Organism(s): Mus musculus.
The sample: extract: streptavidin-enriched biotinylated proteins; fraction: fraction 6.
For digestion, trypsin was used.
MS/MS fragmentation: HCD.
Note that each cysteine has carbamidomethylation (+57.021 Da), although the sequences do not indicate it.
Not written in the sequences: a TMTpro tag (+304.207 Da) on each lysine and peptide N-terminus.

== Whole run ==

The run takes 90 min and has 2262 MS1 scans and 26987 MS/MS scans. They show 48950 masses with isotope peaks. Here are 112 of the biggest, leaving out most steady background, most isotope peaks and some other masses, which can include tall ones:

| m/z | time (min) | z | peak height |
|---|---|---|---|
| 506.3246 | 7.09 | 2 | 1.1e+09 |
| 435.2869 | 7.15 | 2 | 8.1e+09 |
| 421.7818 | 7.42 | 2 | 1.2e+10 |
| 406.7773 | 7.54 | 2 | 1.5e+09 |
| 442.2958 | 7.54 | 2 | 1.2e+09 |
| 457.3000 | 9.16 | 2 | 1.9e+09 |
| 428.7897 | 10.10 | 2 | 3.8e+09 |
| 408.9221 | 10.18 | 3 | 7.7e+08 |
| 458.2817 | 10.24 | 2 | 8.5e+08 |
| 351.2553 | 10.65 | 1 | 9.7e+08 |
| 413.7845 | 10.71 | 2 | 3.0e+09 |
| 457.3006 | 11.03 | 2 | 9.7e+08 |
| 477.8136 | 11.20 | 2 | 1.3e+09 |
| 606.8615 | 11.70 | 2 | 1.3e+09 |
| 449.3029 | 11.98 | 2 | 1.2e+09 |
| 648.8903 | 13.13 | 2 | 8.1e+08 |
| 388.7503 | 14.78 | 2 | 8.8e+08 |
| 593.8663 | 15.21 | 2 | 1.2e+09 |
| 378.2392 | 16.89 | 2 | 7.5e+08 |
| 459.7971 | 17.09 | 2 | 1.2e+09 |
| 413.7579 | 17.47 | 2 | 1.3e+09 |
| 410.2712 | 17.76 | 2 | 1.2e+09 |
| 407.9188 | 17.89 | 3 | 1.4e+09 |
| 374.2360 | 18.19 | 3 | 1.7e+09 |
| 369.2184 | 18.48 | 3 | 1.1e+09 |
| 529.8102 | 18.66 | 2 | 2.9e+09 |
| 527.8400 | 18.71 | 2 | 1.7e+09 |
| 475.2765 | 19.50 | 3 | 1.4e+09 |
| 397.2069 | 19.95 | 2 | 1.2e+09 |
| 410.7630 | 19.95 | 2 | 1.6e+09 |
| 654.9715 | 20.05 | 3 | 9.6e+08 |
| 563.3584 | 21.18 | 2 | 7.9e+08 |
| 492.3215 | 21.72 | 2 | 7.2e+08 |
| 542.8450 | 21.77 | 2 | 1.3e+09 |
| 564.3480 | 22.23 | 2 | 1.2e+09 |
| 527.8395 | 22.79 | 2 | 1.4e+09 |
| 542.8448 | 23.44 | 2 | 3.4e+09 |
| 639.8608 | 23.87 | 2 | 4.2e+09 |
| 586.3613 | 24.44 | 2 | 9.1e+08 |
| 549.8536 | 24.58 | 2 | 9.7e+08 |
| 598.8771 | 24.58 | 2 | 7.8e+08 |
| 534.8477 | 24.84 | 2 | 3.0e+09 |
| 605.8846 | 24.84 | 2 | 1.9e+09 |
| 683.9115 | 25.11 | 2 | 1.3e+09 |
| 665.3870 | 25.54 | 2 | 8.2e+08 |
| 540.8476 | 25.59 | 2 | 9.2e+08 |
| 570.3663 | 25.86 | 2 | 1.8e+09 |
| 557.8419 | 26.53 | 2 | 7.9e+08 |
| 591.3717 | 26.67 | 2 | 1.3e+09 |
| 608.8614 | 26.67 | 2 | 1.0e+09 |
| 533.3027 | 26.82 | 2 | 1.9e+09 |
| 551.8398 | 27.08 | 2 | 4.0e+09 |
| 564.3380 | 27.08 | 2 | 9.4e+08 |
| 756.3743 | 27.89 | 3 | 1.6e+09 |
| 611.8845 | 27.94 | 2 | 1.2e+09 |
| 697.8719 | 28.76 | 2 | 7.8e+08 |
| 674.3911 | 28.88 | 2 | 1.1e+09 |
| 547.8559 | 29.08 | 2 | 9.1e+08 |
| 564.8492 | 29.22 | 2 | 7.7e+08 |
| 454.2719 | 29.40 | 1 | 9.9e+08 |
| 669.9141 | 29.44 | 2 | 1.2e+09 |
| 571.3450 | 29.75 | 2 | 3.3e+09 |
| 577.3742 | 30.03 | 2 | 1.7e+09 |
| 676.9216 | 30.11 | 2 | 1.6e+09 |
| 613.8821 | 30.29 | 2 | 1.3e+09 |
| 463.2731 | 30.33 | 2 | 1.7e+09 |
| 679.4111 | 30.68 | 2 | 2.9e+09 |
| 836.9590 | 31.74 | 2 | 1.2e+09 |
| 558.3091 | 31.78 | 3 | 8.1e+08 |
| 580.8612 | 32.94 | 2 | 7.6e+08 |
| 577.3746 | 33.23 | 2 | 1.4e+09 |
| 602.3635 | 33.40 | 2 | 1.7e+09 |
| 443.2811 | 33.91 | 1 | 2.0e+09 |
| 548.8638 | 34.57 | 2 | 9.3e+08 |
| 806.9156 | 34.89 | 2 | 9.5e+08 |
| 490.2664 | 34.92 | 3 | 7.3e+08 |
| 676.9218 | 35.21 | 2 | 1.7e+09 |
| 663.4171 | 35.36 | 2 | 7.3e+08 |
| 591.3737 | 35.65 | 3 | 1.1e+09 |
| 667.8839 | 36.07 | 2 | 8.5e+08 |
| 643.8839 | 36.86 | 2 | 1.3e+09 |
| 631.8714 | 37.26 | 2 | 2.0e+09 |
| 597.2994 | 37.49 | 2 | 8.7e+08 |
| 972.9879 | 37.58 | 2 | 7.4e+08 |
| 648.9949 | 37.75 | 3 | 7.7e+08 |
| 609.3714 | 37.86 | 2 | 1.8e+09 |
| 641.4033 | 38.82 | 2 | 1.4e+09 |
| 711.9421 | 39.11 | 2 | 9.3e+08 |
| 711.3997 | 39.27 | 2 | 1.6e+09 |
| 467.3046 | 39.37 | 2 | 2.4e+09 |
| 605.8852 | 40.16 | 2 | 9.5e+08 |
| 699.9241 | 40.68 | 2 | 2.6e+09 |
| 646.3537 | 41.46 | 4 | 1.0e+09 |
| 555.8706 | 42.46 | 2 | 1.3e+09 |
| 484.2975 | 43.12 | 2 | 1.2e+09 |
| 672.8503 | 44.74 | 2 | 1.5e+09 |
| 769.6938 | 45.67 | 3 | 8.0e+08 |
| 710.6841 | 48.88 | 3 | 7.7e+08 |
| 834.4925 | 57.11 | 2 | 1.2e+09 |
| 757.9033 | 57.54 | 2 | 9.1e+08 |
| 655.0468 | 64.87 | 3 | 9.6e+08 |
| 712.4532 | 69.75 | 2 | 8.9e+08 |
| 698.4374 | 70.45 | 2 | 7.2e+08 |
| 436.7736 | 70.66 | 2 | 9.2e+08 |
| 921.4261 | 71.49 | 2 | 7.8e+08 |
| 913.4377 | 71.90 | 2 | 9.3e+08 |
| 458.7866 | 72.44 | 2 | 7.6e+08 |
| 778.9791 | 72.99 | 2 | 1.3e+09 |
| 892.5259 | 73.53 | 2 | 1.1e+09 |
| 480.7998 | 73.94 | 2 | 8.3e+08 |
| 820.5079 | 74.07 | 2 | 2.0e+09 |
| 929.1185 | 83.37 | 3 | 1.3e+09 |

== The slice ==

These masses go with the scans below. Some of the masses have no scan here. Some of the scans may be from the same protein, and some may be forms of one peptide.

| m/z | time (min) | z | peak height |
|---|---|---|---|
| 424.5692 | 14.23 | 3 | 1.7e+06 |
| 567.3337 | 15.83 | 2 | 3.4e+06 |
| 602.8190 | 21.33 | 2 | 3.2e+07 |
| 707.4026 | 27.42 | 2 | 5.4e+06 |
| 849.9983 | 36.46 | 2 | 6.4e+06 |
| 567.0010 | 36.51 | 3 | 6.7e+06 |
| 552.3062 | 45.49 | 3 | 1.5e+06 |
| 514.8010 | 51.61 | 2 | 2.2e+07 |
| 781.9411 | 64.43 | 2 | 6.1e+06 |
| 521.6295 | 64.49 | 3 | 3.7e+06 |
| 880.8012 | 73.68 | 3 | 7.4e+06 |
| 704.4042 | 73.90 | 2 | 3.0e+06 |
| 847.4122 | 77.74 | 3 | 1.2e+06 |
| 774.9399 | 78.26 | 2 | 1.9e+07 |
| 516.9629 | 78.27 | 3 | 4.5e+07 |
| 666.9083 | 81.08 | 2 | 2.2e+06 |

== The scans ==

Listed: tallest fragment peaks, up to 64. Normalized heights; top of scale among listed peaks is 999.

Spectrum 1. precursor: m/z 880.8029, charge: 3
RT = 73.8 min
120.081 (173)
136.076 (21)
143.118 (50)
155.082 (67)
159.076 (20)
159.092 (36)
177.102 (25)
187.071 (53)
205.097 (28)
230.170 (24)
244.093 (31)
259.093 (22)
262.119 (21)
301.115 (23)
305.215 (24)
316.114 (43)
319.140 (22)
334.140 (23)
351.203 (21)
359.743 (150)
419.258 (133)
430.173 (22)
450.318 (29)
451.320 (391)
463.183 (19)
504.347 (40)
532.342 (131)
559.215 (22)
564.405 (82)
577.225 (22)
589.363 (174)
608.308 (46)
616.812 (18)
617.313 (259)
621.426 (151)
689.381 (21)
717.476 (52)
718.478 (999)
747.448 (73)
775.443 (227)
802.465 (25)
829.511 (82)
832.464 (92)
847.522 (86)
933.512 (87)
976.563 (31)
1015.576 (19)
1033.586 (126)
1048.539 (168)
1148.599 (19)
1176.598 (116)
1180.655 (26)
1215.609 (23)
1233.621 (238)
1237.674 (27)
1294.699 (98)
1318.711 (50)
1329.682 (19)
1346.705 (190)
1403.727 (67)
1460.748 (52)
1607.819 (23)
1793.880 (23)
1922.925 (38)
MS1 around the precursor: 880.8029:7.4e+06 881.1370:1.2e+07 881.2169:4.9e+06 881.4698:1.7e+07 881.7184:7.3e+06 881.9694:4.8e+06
Interpreted peaks: 451.320 y1, 564.405 y2, 621.426 y3, 718.478 y4, 359.743 y4^2+, 847.522 y5, 976.563 y6, 1033.586 y7, 1180.655 y8, 1237.674 y9, 1294.699 y10, 419.258 b1, 532.342 b2, 589.363 b3, 775.443 b4, 832.464 b5, 933.512 b6, 1048.539 b7, 1176.598 b8, 1233.621 b9, 1346.705 b10, 1403.727 b11, 1460.748 b12, 1607.819 b13, 1793.880 b15, 1922.925 b16, 829.511 y5-H2O, 1015.576 y7-H2O, 1215.609 b9-H2O, 1329.682 b10-NH3, 504.347 a2, 747.448 a4, 1148.599 a8, 1318.711 a10, 155.082 internal PG, 159.076 internal GT, 177.102 internal GF-CO, 187.071 internal GE, 205.097 internal GF, 244.093 internal DQ, 259.093 internal EE, 262.119 internal GGF, 301.115 internal DQG, 316.114 internal GEE, 319.140 internal GGFG, 334.140 internal FGE, 463.183 internal FGEE, 120.081 imm. F, 159.092 imm. W, 305.215 tag ion
Best hit: NIGWGTDQGIGGFGEEPGIK 0.99

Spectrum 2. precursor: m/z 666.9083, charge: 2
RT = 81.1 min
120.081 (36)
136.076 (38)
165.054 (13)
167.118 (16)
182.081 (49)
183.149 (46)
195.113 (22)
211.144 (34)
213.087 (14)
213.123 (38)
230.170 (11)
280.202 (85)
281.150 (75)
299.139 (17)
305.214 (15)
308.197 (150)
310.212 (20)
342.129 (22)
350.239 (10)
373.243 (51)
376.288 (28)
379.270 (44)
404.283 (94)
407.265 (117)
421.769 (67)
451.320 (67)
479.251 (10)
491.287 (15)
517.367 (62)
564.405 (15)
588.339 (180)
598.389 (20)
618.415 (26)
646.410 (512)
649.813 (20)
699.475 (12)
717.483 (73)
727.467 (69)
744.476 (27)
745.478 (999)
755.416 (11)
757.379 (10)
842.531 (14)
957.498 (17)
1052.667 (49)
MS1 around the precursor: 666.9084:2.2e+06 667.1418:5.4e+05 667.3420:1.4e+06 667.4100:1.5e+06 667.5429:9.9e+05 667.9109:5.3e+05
Interpreted peaks: 182.081 y1, 281.150 y2, 491.287 y4, 588.339 y5, 404.283 b1, 517.367 b2, 646.410 b3, 745.478 b4, 842.531 b5, 1052.667 b7, 727.467 b4-H2O, 376.288 a1, 618.415 a3, 717.483 a4, 167.118 internal PP-CO, 183.149 internal PI-CO, 195.113 internal PP, 211.144 internal PI, 308.197 internal PPI, 310.212 internal PIV, 407.265 internal VPPI, 136.076 imm. Y, 305.214 tag ion
Best hit: VLEVPPIVY 0.99

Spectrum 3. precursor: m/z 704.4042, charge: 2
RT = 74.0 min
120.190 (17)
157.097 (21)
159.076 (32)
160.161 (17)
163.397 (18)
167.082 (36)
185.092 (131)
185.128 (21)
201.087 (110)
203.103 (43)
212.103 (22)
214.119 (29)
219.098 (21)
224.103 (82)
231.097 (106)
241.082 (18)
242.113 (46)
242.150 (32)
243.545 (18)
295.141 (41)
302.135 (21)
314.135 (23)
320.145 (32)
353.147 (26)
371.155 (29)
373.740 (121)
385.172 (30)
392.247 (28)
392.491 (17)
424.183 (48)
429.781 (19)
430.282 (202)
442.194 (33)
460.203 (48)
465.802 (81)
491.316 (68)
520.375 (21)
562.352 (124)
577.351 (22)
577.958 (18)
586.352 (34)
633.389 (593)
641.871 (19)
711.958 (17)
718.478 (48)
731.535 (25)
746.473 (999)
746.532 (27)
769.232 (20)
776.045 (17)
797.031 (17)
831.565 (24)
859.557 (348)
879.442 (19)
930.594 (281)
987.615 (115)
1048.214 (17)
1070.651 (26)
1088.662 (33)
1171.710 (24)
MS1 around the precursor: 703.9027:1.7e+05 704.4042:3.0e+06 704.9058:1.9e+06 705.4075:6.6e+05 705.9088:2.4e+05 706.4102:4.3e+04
Interpreted peaks: 219.098 y2, 320.145 y3, 392.247 b1, 491.316 b2, 562.352 b3, 633.389 b4, 746.473 b5, 859.557 b6, 930.594 b7, 987.615 b8, 1088.662 b9, 201.087 y2-H2O, 302.135 y3-H2O, 460.203 y5-H2O, 1070.651 b9-H2O, 1171.710 b10-H2O, 718.478 a5, 831.565 a6, 159.076 internal GT, 185.092 internal TT-H2O, 185.128 internal AL, 203.103 internal TT, 231.097 internal TE, 242.150 internal VAA
Best hit: SVAALLAGTTEA 0.99

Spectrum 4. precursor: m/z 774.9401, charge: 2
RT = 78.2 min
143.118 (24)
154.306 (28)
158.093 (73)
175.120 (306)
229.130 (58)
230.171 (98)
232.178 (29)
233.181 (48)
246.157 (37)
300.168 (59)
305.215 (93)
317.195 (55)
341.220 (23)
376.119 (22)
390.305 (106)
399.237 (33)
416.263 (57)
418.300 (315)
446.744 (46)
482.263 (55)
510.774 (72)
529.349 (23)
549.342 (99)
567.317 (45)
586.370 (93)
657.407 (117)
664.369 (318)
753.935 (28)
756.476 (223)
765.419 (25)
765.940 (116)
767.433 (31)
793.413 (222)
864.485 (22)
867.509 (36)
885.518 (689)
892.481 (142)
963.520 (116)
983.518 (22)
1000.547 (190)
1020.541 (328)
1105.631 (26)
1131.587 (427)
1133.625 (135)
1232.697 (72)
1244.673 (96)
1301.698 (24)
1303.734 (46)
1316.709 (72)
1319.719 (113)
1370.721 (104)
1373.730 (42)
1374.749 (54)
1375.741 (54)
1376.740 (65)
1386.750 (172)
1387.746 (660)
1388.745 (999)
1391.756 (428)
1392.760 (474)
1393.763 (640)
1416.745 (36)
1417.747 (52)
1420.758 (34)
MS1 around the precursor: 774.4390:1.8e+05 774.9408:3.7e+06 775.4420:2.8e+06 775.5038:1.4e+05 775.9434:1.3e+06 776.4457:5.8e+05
Interpreted peaks: 175.120 y1, 246.157 y2, 317.195 y3, 416.263 y4, 529.349 y5, 586.370 y6, 657.407 y7, 756.476 y8, 885.518 y9, 1000.547 y10, 1131.587 y11, 418.300 b1, 549.342 b2, 664.369 b3, 793.413 b4, 892.481 b5, 963.520 b6, 1020.541 b7, 1133.625 b8, 1232.697 b9, 1303.734 b10, 158.093 y1-NH3, 229.130 y2-NH3, 300.168 y3-NH3, 399.237 y4-NH3, 867.509 y9-H2O, 983.518 y10-NH3, 390.305 a1, 765.419 a4, 864.485 a5, 1105.631 a8, 765.940 parent-H2O^2+, 341.220 internal VAGI, 376.119 internal MDE, 305.215 tag ion
Best hit: LMDEVAGIVAAR 0.99

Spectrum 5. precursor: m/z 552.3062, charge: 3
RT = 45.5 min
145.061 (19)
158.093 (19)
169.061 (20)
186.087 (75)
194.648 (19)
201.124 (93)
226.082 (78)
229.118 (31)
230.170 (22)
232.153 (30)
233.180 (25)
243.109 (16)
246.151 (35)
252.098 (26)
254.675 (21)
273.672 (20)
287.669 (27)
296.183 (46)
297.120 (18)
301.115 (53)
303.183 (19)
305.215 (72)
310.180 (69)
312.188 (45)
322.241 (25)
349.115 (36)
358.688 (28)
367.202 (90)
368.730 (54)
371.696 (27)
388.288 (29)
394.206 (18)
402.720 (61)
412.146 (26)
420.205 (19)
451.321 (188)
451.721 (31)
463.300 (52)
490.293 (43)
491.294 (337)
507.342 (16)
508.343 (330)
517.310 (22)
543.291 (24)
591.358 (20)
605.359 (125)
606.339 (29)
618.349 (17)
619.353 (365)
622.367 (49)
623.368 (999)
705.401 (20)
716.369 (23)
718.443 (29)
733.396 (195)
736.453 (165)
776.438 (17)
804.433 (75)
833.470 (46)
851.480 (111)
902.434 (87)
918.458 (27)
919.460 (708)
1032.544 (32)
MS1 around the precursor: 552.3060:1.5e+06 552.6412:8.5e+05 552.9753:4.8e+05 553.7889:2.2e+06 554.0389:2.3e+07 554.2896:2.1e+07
Interpreted peaks: 451.321 y1, 508.343 y2, 254.675 y2^2+, 623.368 y3, 312.188 y3^2+, 736.453 y4, 368.730 y4^2+, 851.480 y5, 491.294 b1, 619.353 b2, 733.396 b3, 804.433 b4, 919.460 b5, 1032.544 b6, 605.359 y3-H2O, 606.339 y3-NH3, 718.443 y4-H2O, 833.470 y5-H2O, 716.369 b3-NH3, 902.434 b5-NH3, 463.300 a1, 591.358 a2, 705.401 a3, 776.438 a4, 158.093 internal NA-CO, 186.087 internal NA, 201.124 internal DL-CO, 229.118 internal DL, 243.109 internal QN, 301.115 internal NAD, 305.215 tag ion
Best hit: WQNADLN[+0.9840]GK 0.99

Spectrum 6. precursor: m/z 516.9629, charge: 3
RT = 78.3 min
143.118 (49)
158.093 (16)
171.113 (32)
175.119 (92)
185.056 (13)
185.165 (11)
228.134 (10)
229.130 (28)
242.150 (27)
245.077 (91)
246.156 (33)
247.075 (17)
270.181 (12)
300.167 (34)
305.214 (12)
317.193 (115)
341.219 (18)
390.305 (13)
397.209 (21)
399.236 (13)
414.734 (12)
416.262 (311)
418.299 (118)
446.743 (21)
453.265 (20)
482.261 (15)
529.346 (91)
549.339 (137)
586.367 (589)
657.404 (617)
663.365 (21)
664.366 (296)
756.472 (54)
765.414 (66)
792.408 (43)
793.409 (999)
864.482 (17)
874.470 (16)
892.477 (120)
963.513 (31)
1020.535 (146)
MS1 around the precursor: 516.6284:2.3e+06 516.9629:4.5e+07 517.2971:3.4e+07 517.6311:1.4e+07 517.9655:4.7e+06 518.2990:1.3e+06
The same neutral mass as scan 4, in a different charge state and at about the same time. Recurring here: that scan's y1, y2, y3, y4, y5, y6, y7 and y8.
Interpreted peaks: 175.119 y1, 246.156 y2, 317.193 y3, 416.262 y4, 529.346 y5, 586.367 y6, 657.404 y7, 756.472 y8, 418.299 b1, 549.339 b2, 664.366 b3, 793.409 b4, 892.477 b5, 963.513 b6, 1020.535 b7, 158.093 y1-NH3, 229.130 y2-NH3, 300.167 y3-NH3, 399.236 y4-NH3, 874.470 b5-H2O, 390.305 a1, 765.414 a4, 864.482 a5, 143.118 internal VA-CO, 171.113 internal VA, 228.134 internal VAG, 242.150 internal AGI, 245.077 internal DE, 247.075 internal MD, 270.181 internal GIV, 341.219 internal VAGI, 305.214 tag ion
Best hit: LMDEVAGIVAAR 0.99

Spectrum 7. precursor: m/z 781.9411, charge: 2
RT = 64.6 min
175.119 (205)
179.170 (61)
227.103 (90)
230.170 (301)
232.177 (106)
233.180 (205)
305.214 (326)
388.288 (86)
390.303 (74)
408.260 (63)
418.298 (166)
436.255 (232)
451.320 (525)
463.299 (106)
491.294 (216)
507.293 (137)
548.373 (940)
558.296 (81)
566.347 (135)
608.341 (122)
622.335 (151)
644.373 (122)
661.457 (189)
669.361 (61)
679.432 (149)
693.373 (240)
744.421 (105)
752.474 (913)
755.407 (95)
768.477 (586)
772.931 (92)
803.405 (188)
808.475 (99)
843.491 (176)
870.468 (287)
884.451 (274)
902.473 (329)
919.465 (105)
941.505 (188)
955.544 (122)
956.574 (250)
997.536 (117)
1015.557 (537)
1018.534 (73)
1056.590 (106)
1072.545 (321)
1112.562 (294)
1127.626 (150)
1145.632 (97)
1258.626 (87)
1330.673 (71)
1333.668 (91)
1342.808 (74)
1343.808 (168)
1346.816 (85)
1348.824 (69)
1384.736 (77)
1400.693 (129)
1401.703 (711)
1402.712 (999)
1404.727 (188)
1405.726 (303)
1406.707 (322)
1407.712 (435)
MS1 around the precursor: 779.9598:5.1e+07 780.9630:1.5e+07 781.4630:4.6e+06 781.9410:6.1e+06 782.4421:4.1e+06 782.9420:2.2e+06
Interpreted peaks: 451.320 y1, 566.347 y2, 679.432 y3, 808.475 y4, 955.544 y5, 1056.590 y6, 1127.626 y7, 436.255 b1, 507.293 b2, 608.341 b3, 755.407 b4, 884.451 b5, 997.536 b6, 1112.562 b7, 408.260 a1, 772.931 parent-H2O^2+, 305.214 tag ion
Best hit: MATFEIDK 0.99

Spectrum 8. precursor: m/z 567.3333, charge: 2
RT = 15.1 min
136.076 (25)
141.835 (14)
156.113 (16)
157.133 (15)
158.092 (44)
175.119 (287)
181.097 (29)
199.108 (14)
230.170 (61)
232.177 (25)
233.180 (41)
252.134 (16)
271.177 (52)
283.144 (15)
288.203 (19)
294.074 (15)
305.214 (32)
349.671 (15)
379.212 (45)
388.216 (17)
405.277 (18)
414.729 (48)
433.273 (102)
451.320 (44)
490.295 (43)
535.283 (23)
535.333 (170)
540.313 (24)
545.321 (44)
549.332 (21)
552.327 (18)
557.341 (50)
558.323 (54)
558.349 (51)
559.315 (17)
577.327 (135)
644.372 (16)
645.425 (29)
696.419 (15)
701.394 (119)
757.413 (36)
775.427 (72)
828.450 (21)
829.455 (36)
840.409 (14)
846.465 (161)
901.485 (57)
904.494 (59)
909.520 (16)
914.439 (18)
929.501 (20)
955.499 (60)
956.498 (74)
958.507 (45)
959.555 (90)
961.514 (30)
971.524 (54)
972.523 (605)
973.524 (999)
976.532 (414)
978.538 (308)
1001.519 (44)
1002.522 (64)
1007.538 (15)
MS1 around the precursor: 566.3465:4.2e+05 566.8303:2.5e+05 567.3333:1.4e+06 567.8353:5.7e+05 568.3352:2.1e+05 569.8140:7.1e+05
Interpreted peaks: 175.119 y1, 288.203 y2, 557.341 y5, 644.372 y6, 701.394 y7, 433.273 b1, 490.295 b2, 577.327 b3, 775.427 b5, 846.465 b6, 959.555 b7, 158.092 y1-NH3, 271.177 y2-NH3, 540.313 y5-NH3, 559.315 b3-H2O, 757.413 b5-H2O, 828.450 b6-H2O, 405.277 a1, 549.332 a3, 558.323 parent-H2O^2+, 305.214 tag ion
Best hit: QGSPTALR 0.99

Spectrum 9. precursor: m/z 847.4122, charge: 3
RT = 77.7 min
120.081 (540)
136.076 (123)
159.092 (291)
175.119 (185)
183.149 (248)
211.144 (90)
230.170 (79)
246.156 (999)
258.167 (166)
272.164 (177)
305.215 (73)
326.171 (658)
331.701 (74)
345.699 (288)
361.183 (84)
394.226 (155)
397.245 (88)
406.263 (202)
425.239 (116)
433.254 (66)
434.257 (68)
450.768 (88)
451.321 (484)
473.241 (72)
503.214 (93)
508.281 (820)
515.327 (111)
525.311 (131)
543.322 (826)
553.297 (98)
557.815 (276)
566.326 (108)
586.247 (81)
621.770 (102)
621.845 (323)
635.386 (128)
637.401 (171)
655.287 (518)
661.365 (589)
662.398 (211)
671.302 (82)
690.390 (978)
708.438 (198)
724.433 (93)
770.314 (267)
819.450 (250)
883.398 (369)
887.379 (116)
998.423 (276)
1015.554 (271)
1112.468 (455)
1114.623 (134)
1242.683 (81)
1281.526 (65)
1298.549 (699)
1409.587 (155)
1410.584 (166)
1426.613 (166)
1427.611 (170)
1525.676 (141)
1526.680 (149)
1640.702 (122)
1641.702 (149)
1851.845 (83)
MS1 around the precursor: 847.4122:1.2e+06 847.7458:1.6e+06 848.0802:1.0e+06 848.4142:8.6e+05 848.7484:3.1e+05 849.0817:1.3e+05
Interpreted peaks: 175.119 y1, 246.156 y2, 361.183 y3, 655.287 y5, 770.314 y6, 883.398 y7, 998.423 y8, 1112.468 y9, 1298.549 y10, 1426.613 y11, 1525.676 y12, 1640.702 y13, 406.263 b1, 543.322 b2, 272.164 b2^2+, 690.390 b3, 345.699 b3^2+, 394.226 b4^2+, 450.768 b5^2+, 1015.554 b6, 508.281 b6^2+, 1114.623 b7, 557.815 b7^2+, 1242.683 b8, 621.845 b8^2+, 1281.526 y10-NH3, 1409.587 y11-NH3, 525.311 b2-H2O, 515.327 a2, 662.398 a3, 183.149 internal PL-CO, 211.144 internal PL, 326.171 internal PLD, 425.239 internal PLDV, 473.241 internal FPLD, 553.297 internal PLDVQ, 120.081 imm. F, 136.076 imm. Y, 159.092 imm. W, 305.215 tag ion, 1410.584 y11-NH3 M+1, 1427.611 y11 M+1, 1526.680 y12 M+1, 1641.702 y13 M+1
Best hit: THFPLDVQWNDLDYMDAR 0.99

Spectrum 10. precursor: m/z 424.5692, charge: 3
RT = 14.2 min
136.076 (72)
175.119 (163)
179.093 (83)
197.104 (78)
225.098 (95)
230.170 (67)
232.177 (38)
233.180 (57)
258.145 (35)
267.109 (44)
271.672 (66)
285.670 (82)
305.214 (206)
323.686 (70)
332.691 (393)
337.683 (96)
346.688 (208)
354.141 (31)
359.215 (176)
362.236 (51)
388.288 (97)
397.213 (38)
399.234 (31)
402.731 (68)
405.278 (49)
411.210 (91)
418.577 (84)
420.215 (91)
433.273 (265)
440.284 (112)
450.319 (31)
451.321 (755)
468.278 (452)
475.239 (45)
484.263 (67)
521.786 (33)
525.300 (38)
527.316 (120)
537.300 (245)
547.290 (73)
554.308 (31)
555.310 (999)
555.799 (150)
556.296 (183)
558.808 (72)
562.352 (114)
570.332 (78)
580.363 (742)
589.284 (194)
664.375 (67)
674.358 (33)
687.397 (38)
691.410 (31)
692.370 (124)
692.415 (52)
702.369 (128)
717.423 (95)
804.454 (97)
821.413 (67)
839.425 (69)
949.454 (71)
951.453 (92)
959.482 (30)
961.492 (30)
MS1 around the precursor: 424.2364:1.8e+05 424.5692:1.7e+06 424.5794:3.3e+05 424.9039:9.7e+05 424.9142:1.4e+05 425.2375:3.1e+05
Interpreted peaks: 175.119 y1, 475.239 y3, 589.284 y4, 702.369 y5, 839.425 y6, 420.215 y6^2+, 362.236 b1, 433.273 b2, 570.332 b3, 285.670 b3^2+, 399.234 b5^2+, 405.278 a2, 136.076 imm. Y, 305.214 tag ion
Best hit: GAHLNYHR 0.99

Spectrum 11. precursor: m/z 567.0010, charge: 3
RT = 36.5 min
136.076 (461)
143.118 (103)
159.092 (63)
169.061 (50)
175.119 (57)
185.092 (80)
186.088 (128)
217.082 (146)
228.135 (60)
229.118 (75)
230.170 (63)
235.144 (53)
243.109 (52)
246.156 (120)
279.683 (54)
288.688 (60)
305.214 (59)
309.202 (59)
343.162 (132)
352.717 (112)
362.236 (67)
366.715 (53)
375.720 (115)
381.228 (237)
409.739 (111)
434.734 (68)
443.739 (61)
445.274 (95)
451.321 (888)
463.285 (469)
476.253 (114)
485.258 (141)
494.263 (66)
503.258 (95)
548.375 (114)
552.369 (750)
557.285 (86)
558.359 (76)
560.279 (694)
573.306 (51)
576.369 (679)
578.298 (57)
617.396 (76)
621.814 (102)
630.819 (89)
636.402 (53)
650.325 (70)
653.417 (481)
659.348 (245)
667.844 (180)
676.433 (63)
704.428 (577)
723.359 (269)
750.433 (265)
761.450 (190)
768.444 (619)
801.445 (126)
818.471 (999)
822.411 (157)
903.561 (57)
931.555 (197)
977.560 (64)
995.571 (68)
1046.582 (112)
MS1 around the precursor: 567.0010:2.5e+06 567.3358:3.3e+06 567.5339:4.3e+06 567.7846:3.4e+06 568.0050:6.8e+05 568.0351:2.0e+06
Interpreted peaks: 451.321 y1, 552.369 y2, 653.417 y3, 768.444 y4, 995.571 y7, 362.236 b1, 463.285 b2, 576.369 b3, 704.428 b4, 761.450 b5, 818.471 b6, 931.555 b7, 1046.582 b8, 750.433 y4-H2O, 375.720 y4-H2O^2+, 977.560 y7-H2O, 445.274 b2-H2O, 558.359 b3-H2O, 801.445 b6-NH3, 548.375 a3, 676.433 a4, 903.561 a7, 186.088 internal QG, 217.082 internal DT, 228.135 internal GGL, 229.118 internal LD, 243.109 internal QGG, 343.162 internal GGLD, 305.214 tag ion
Best hit: GTIQGGLDTTK 0.99
Probably mixed in: NAHSATTWSGQYVGGAEAR (4+), giving 175.119 y1, 246.156 y2, 503.258 y5, 560.279 y6, 659.348 y7, 822.411 y8

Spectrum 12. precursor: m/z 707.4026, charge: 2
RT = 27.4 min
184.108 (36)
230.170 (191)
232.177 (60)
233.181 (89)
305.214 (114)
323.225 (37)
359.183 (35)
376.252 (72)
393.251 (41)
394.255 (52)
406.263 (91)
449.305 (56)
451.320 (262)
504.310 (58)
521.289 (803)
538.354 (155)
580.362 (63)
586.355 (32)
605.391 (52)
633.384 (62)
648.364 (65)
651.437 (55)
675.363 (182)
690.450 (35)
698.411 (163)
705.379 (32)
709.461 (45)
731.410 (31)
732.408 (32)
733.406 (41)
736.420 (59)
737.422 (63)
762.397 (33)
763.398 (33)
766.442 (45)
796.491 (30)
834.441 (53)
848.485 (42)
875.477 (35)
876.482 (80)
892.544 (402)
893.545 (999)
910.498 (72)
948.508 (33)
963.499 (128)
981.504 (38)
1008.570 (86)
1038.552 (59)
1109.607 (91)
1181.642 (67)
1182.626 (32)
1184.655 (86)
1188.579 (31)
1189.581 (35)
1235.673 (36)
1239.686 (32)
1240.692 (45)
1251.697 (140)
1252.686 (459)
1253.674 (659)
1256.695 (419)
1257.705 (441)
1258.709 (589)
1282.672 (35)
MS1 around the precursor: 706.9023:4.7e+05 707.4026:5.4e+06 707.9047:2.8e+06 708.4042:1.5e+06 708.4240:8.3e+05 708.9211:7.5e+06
Interpreted peaks: 451.320 y1, 580.362 y2, 766.442 y3, 910.498 y5, 1038.552 y6, 376.252 b1, 504.310 b2, 648.364 b4, 834.441 b5, 305.214 tag ion
Best hit: AQGSWEK 0.90

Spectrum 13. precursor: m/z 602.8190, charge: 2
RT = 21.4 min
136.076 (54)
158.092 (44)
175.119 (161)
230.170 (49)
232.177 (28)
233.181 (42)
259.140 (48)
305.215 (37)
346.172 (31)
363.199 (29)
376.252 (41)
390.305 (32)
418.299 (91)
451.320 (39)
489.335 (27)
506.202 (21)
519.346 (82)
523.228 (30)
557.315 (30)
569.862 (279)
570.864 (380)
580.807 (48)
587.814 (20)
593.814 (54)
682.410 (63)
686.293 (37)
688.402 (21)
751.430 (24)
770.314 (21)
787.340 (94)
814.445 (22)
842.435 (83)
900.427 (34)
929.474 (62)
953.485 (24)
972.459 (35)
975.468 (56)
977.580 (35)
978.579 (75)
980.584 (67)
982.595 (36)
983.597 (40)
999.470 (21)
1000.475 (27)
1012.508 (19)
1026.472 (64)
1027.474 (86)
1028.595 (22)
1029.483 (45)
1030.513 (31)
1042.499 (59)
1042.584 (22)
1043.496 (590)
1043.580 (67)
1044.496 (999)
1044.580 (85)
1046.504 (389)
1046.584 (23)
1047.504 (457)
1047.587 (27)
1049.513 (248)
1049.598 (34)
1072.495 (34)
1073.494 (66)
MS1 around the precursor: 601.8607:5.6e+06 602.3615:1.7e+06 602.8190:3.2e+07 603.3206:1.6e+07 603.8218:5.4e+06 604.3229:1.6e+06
Interpreted peaks: 175.119 y1, 363.199 y3, 523.228 y4, 686.293 y5, 787.340 y6, 418.299 b1, 519.346 b2, 682.410 b3, 842.435 b4, 929.474 b5, 1030.513 b6, 158.092 y1-NH3, 259.140 y2-NH3, 346.172 y3-NH3, 506.202 y4-NH3, 770.314 y6-NH3, 1012.508 b6-H2O, 390.305 a1, 814.445 a4, 593.814 parent-H2O^2+, 136.076 imm. Y, 305.215 tag ion
Best hit: LTYCSTR 0.99

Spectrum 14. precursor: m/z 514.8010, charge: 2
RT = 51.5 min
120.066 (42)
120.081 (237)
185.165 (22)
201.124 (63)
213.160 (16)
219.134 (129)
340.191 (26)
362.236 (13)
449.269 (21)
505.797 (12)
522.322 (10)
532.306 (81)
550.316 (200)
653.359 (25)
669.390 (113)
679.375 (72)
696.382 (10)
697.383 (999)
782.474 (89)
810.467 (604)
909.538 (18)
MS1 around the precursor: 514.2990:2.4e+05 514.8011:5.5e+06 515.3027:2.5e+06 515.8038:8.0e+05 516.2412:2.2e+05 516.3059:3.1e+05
Interpreted peaks: 120.066 y1, 219.134 y2, 362.236 b1, 697.383 b4, 810.467 b5, 909.538 b6, 201.124 y2-H2O, 679.375 b4-H2O, 669.390 a4, 782.474 a5, 505.797 parent-H2O^2+, 185.165 internal LV-CO, 213.160 internal LV
Best hit: GAYTLVT 0.95

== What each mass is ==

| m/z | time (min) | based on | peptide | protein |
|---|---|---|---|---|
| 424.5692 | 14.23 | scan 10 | GAHLNYHR | Slc25a51 |
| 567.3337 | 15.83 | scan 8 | QGSPTALR | Tbc1d19 |
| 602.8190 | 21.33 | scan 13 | LTYCSTR | Mrpl35 |
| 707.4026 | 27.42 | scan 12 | AQGSWEK | Tbc1d19 |
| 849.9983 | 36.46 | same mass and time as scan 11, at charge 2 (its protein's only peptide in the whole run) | GTIQGGLDTTK | Plin4 (rests on one peptide) |
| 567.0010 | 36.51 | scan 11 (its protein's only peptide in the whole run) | GTIQGGLDTTK | Plin4 (rests on one peptide) |
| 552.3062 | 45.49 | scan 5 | WQNADLN[+0.9840]GK | Ide |
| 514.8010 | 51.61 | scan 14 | GAYTLVT | Gaa |
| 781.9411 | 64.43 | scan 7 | MATFEIDK | Ide |
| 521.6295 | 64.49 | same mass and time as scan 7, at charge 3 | MATFEIDK | Ide |
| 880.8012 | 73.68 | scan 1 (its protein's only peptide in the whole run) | NIGWGTDQGIGGFGEEPGIK | Ier3ip1 (rests on one peptide) |
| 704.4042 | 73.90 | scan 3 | SVAALLAGTTEA | Slc25a51 |
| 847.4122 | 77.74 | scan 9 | THFPLDVQWNDLDYMDAR | Gaa |
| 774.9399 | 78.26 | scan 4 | LMDEVAGIVAAR | Acot7 |
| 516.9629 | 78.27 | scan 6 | LMDEVAGIVAAR | Acot7 |
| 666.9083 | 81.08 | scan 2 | VLEVPPIVY | Acot7 |

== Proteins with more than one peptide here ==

- Scans 2, 4 and 6: 2 peptides of Cytosolic acyl coenzyme A thioester hydrolase (Acot7, Q91V12). These scans cover residues 174-182 and 254-265 of its 381 residues.
- Scans 3 and 10: 2 peptides of Mitochondrial nicotinamide adenine dinucleotide transporter SLC25A51 (Slc25a51, Q5HZI9). These scans cover residues 123-134 and 272-279 of its 298 residues.
- Scans 5 and 7: 2 peptides of Insulin-degrading enzyme (Ide, Q9JHR7). These scans cover residues 513-521 and 649-656 of its 1019 residues.
- Scans 8 and 12: 2 peptides of TBC1 domain family, member 19 (Tbc1d19, Q8VDV7). These scans cover residues 97-103 and 250-257 of its 526 residues.
- Scans 9 and 14: 2 peptides of Lysosomal alpha-glucosidase (Gaa, P70699). These scans cover residues 394-411 and 872-878 of its 953 residues.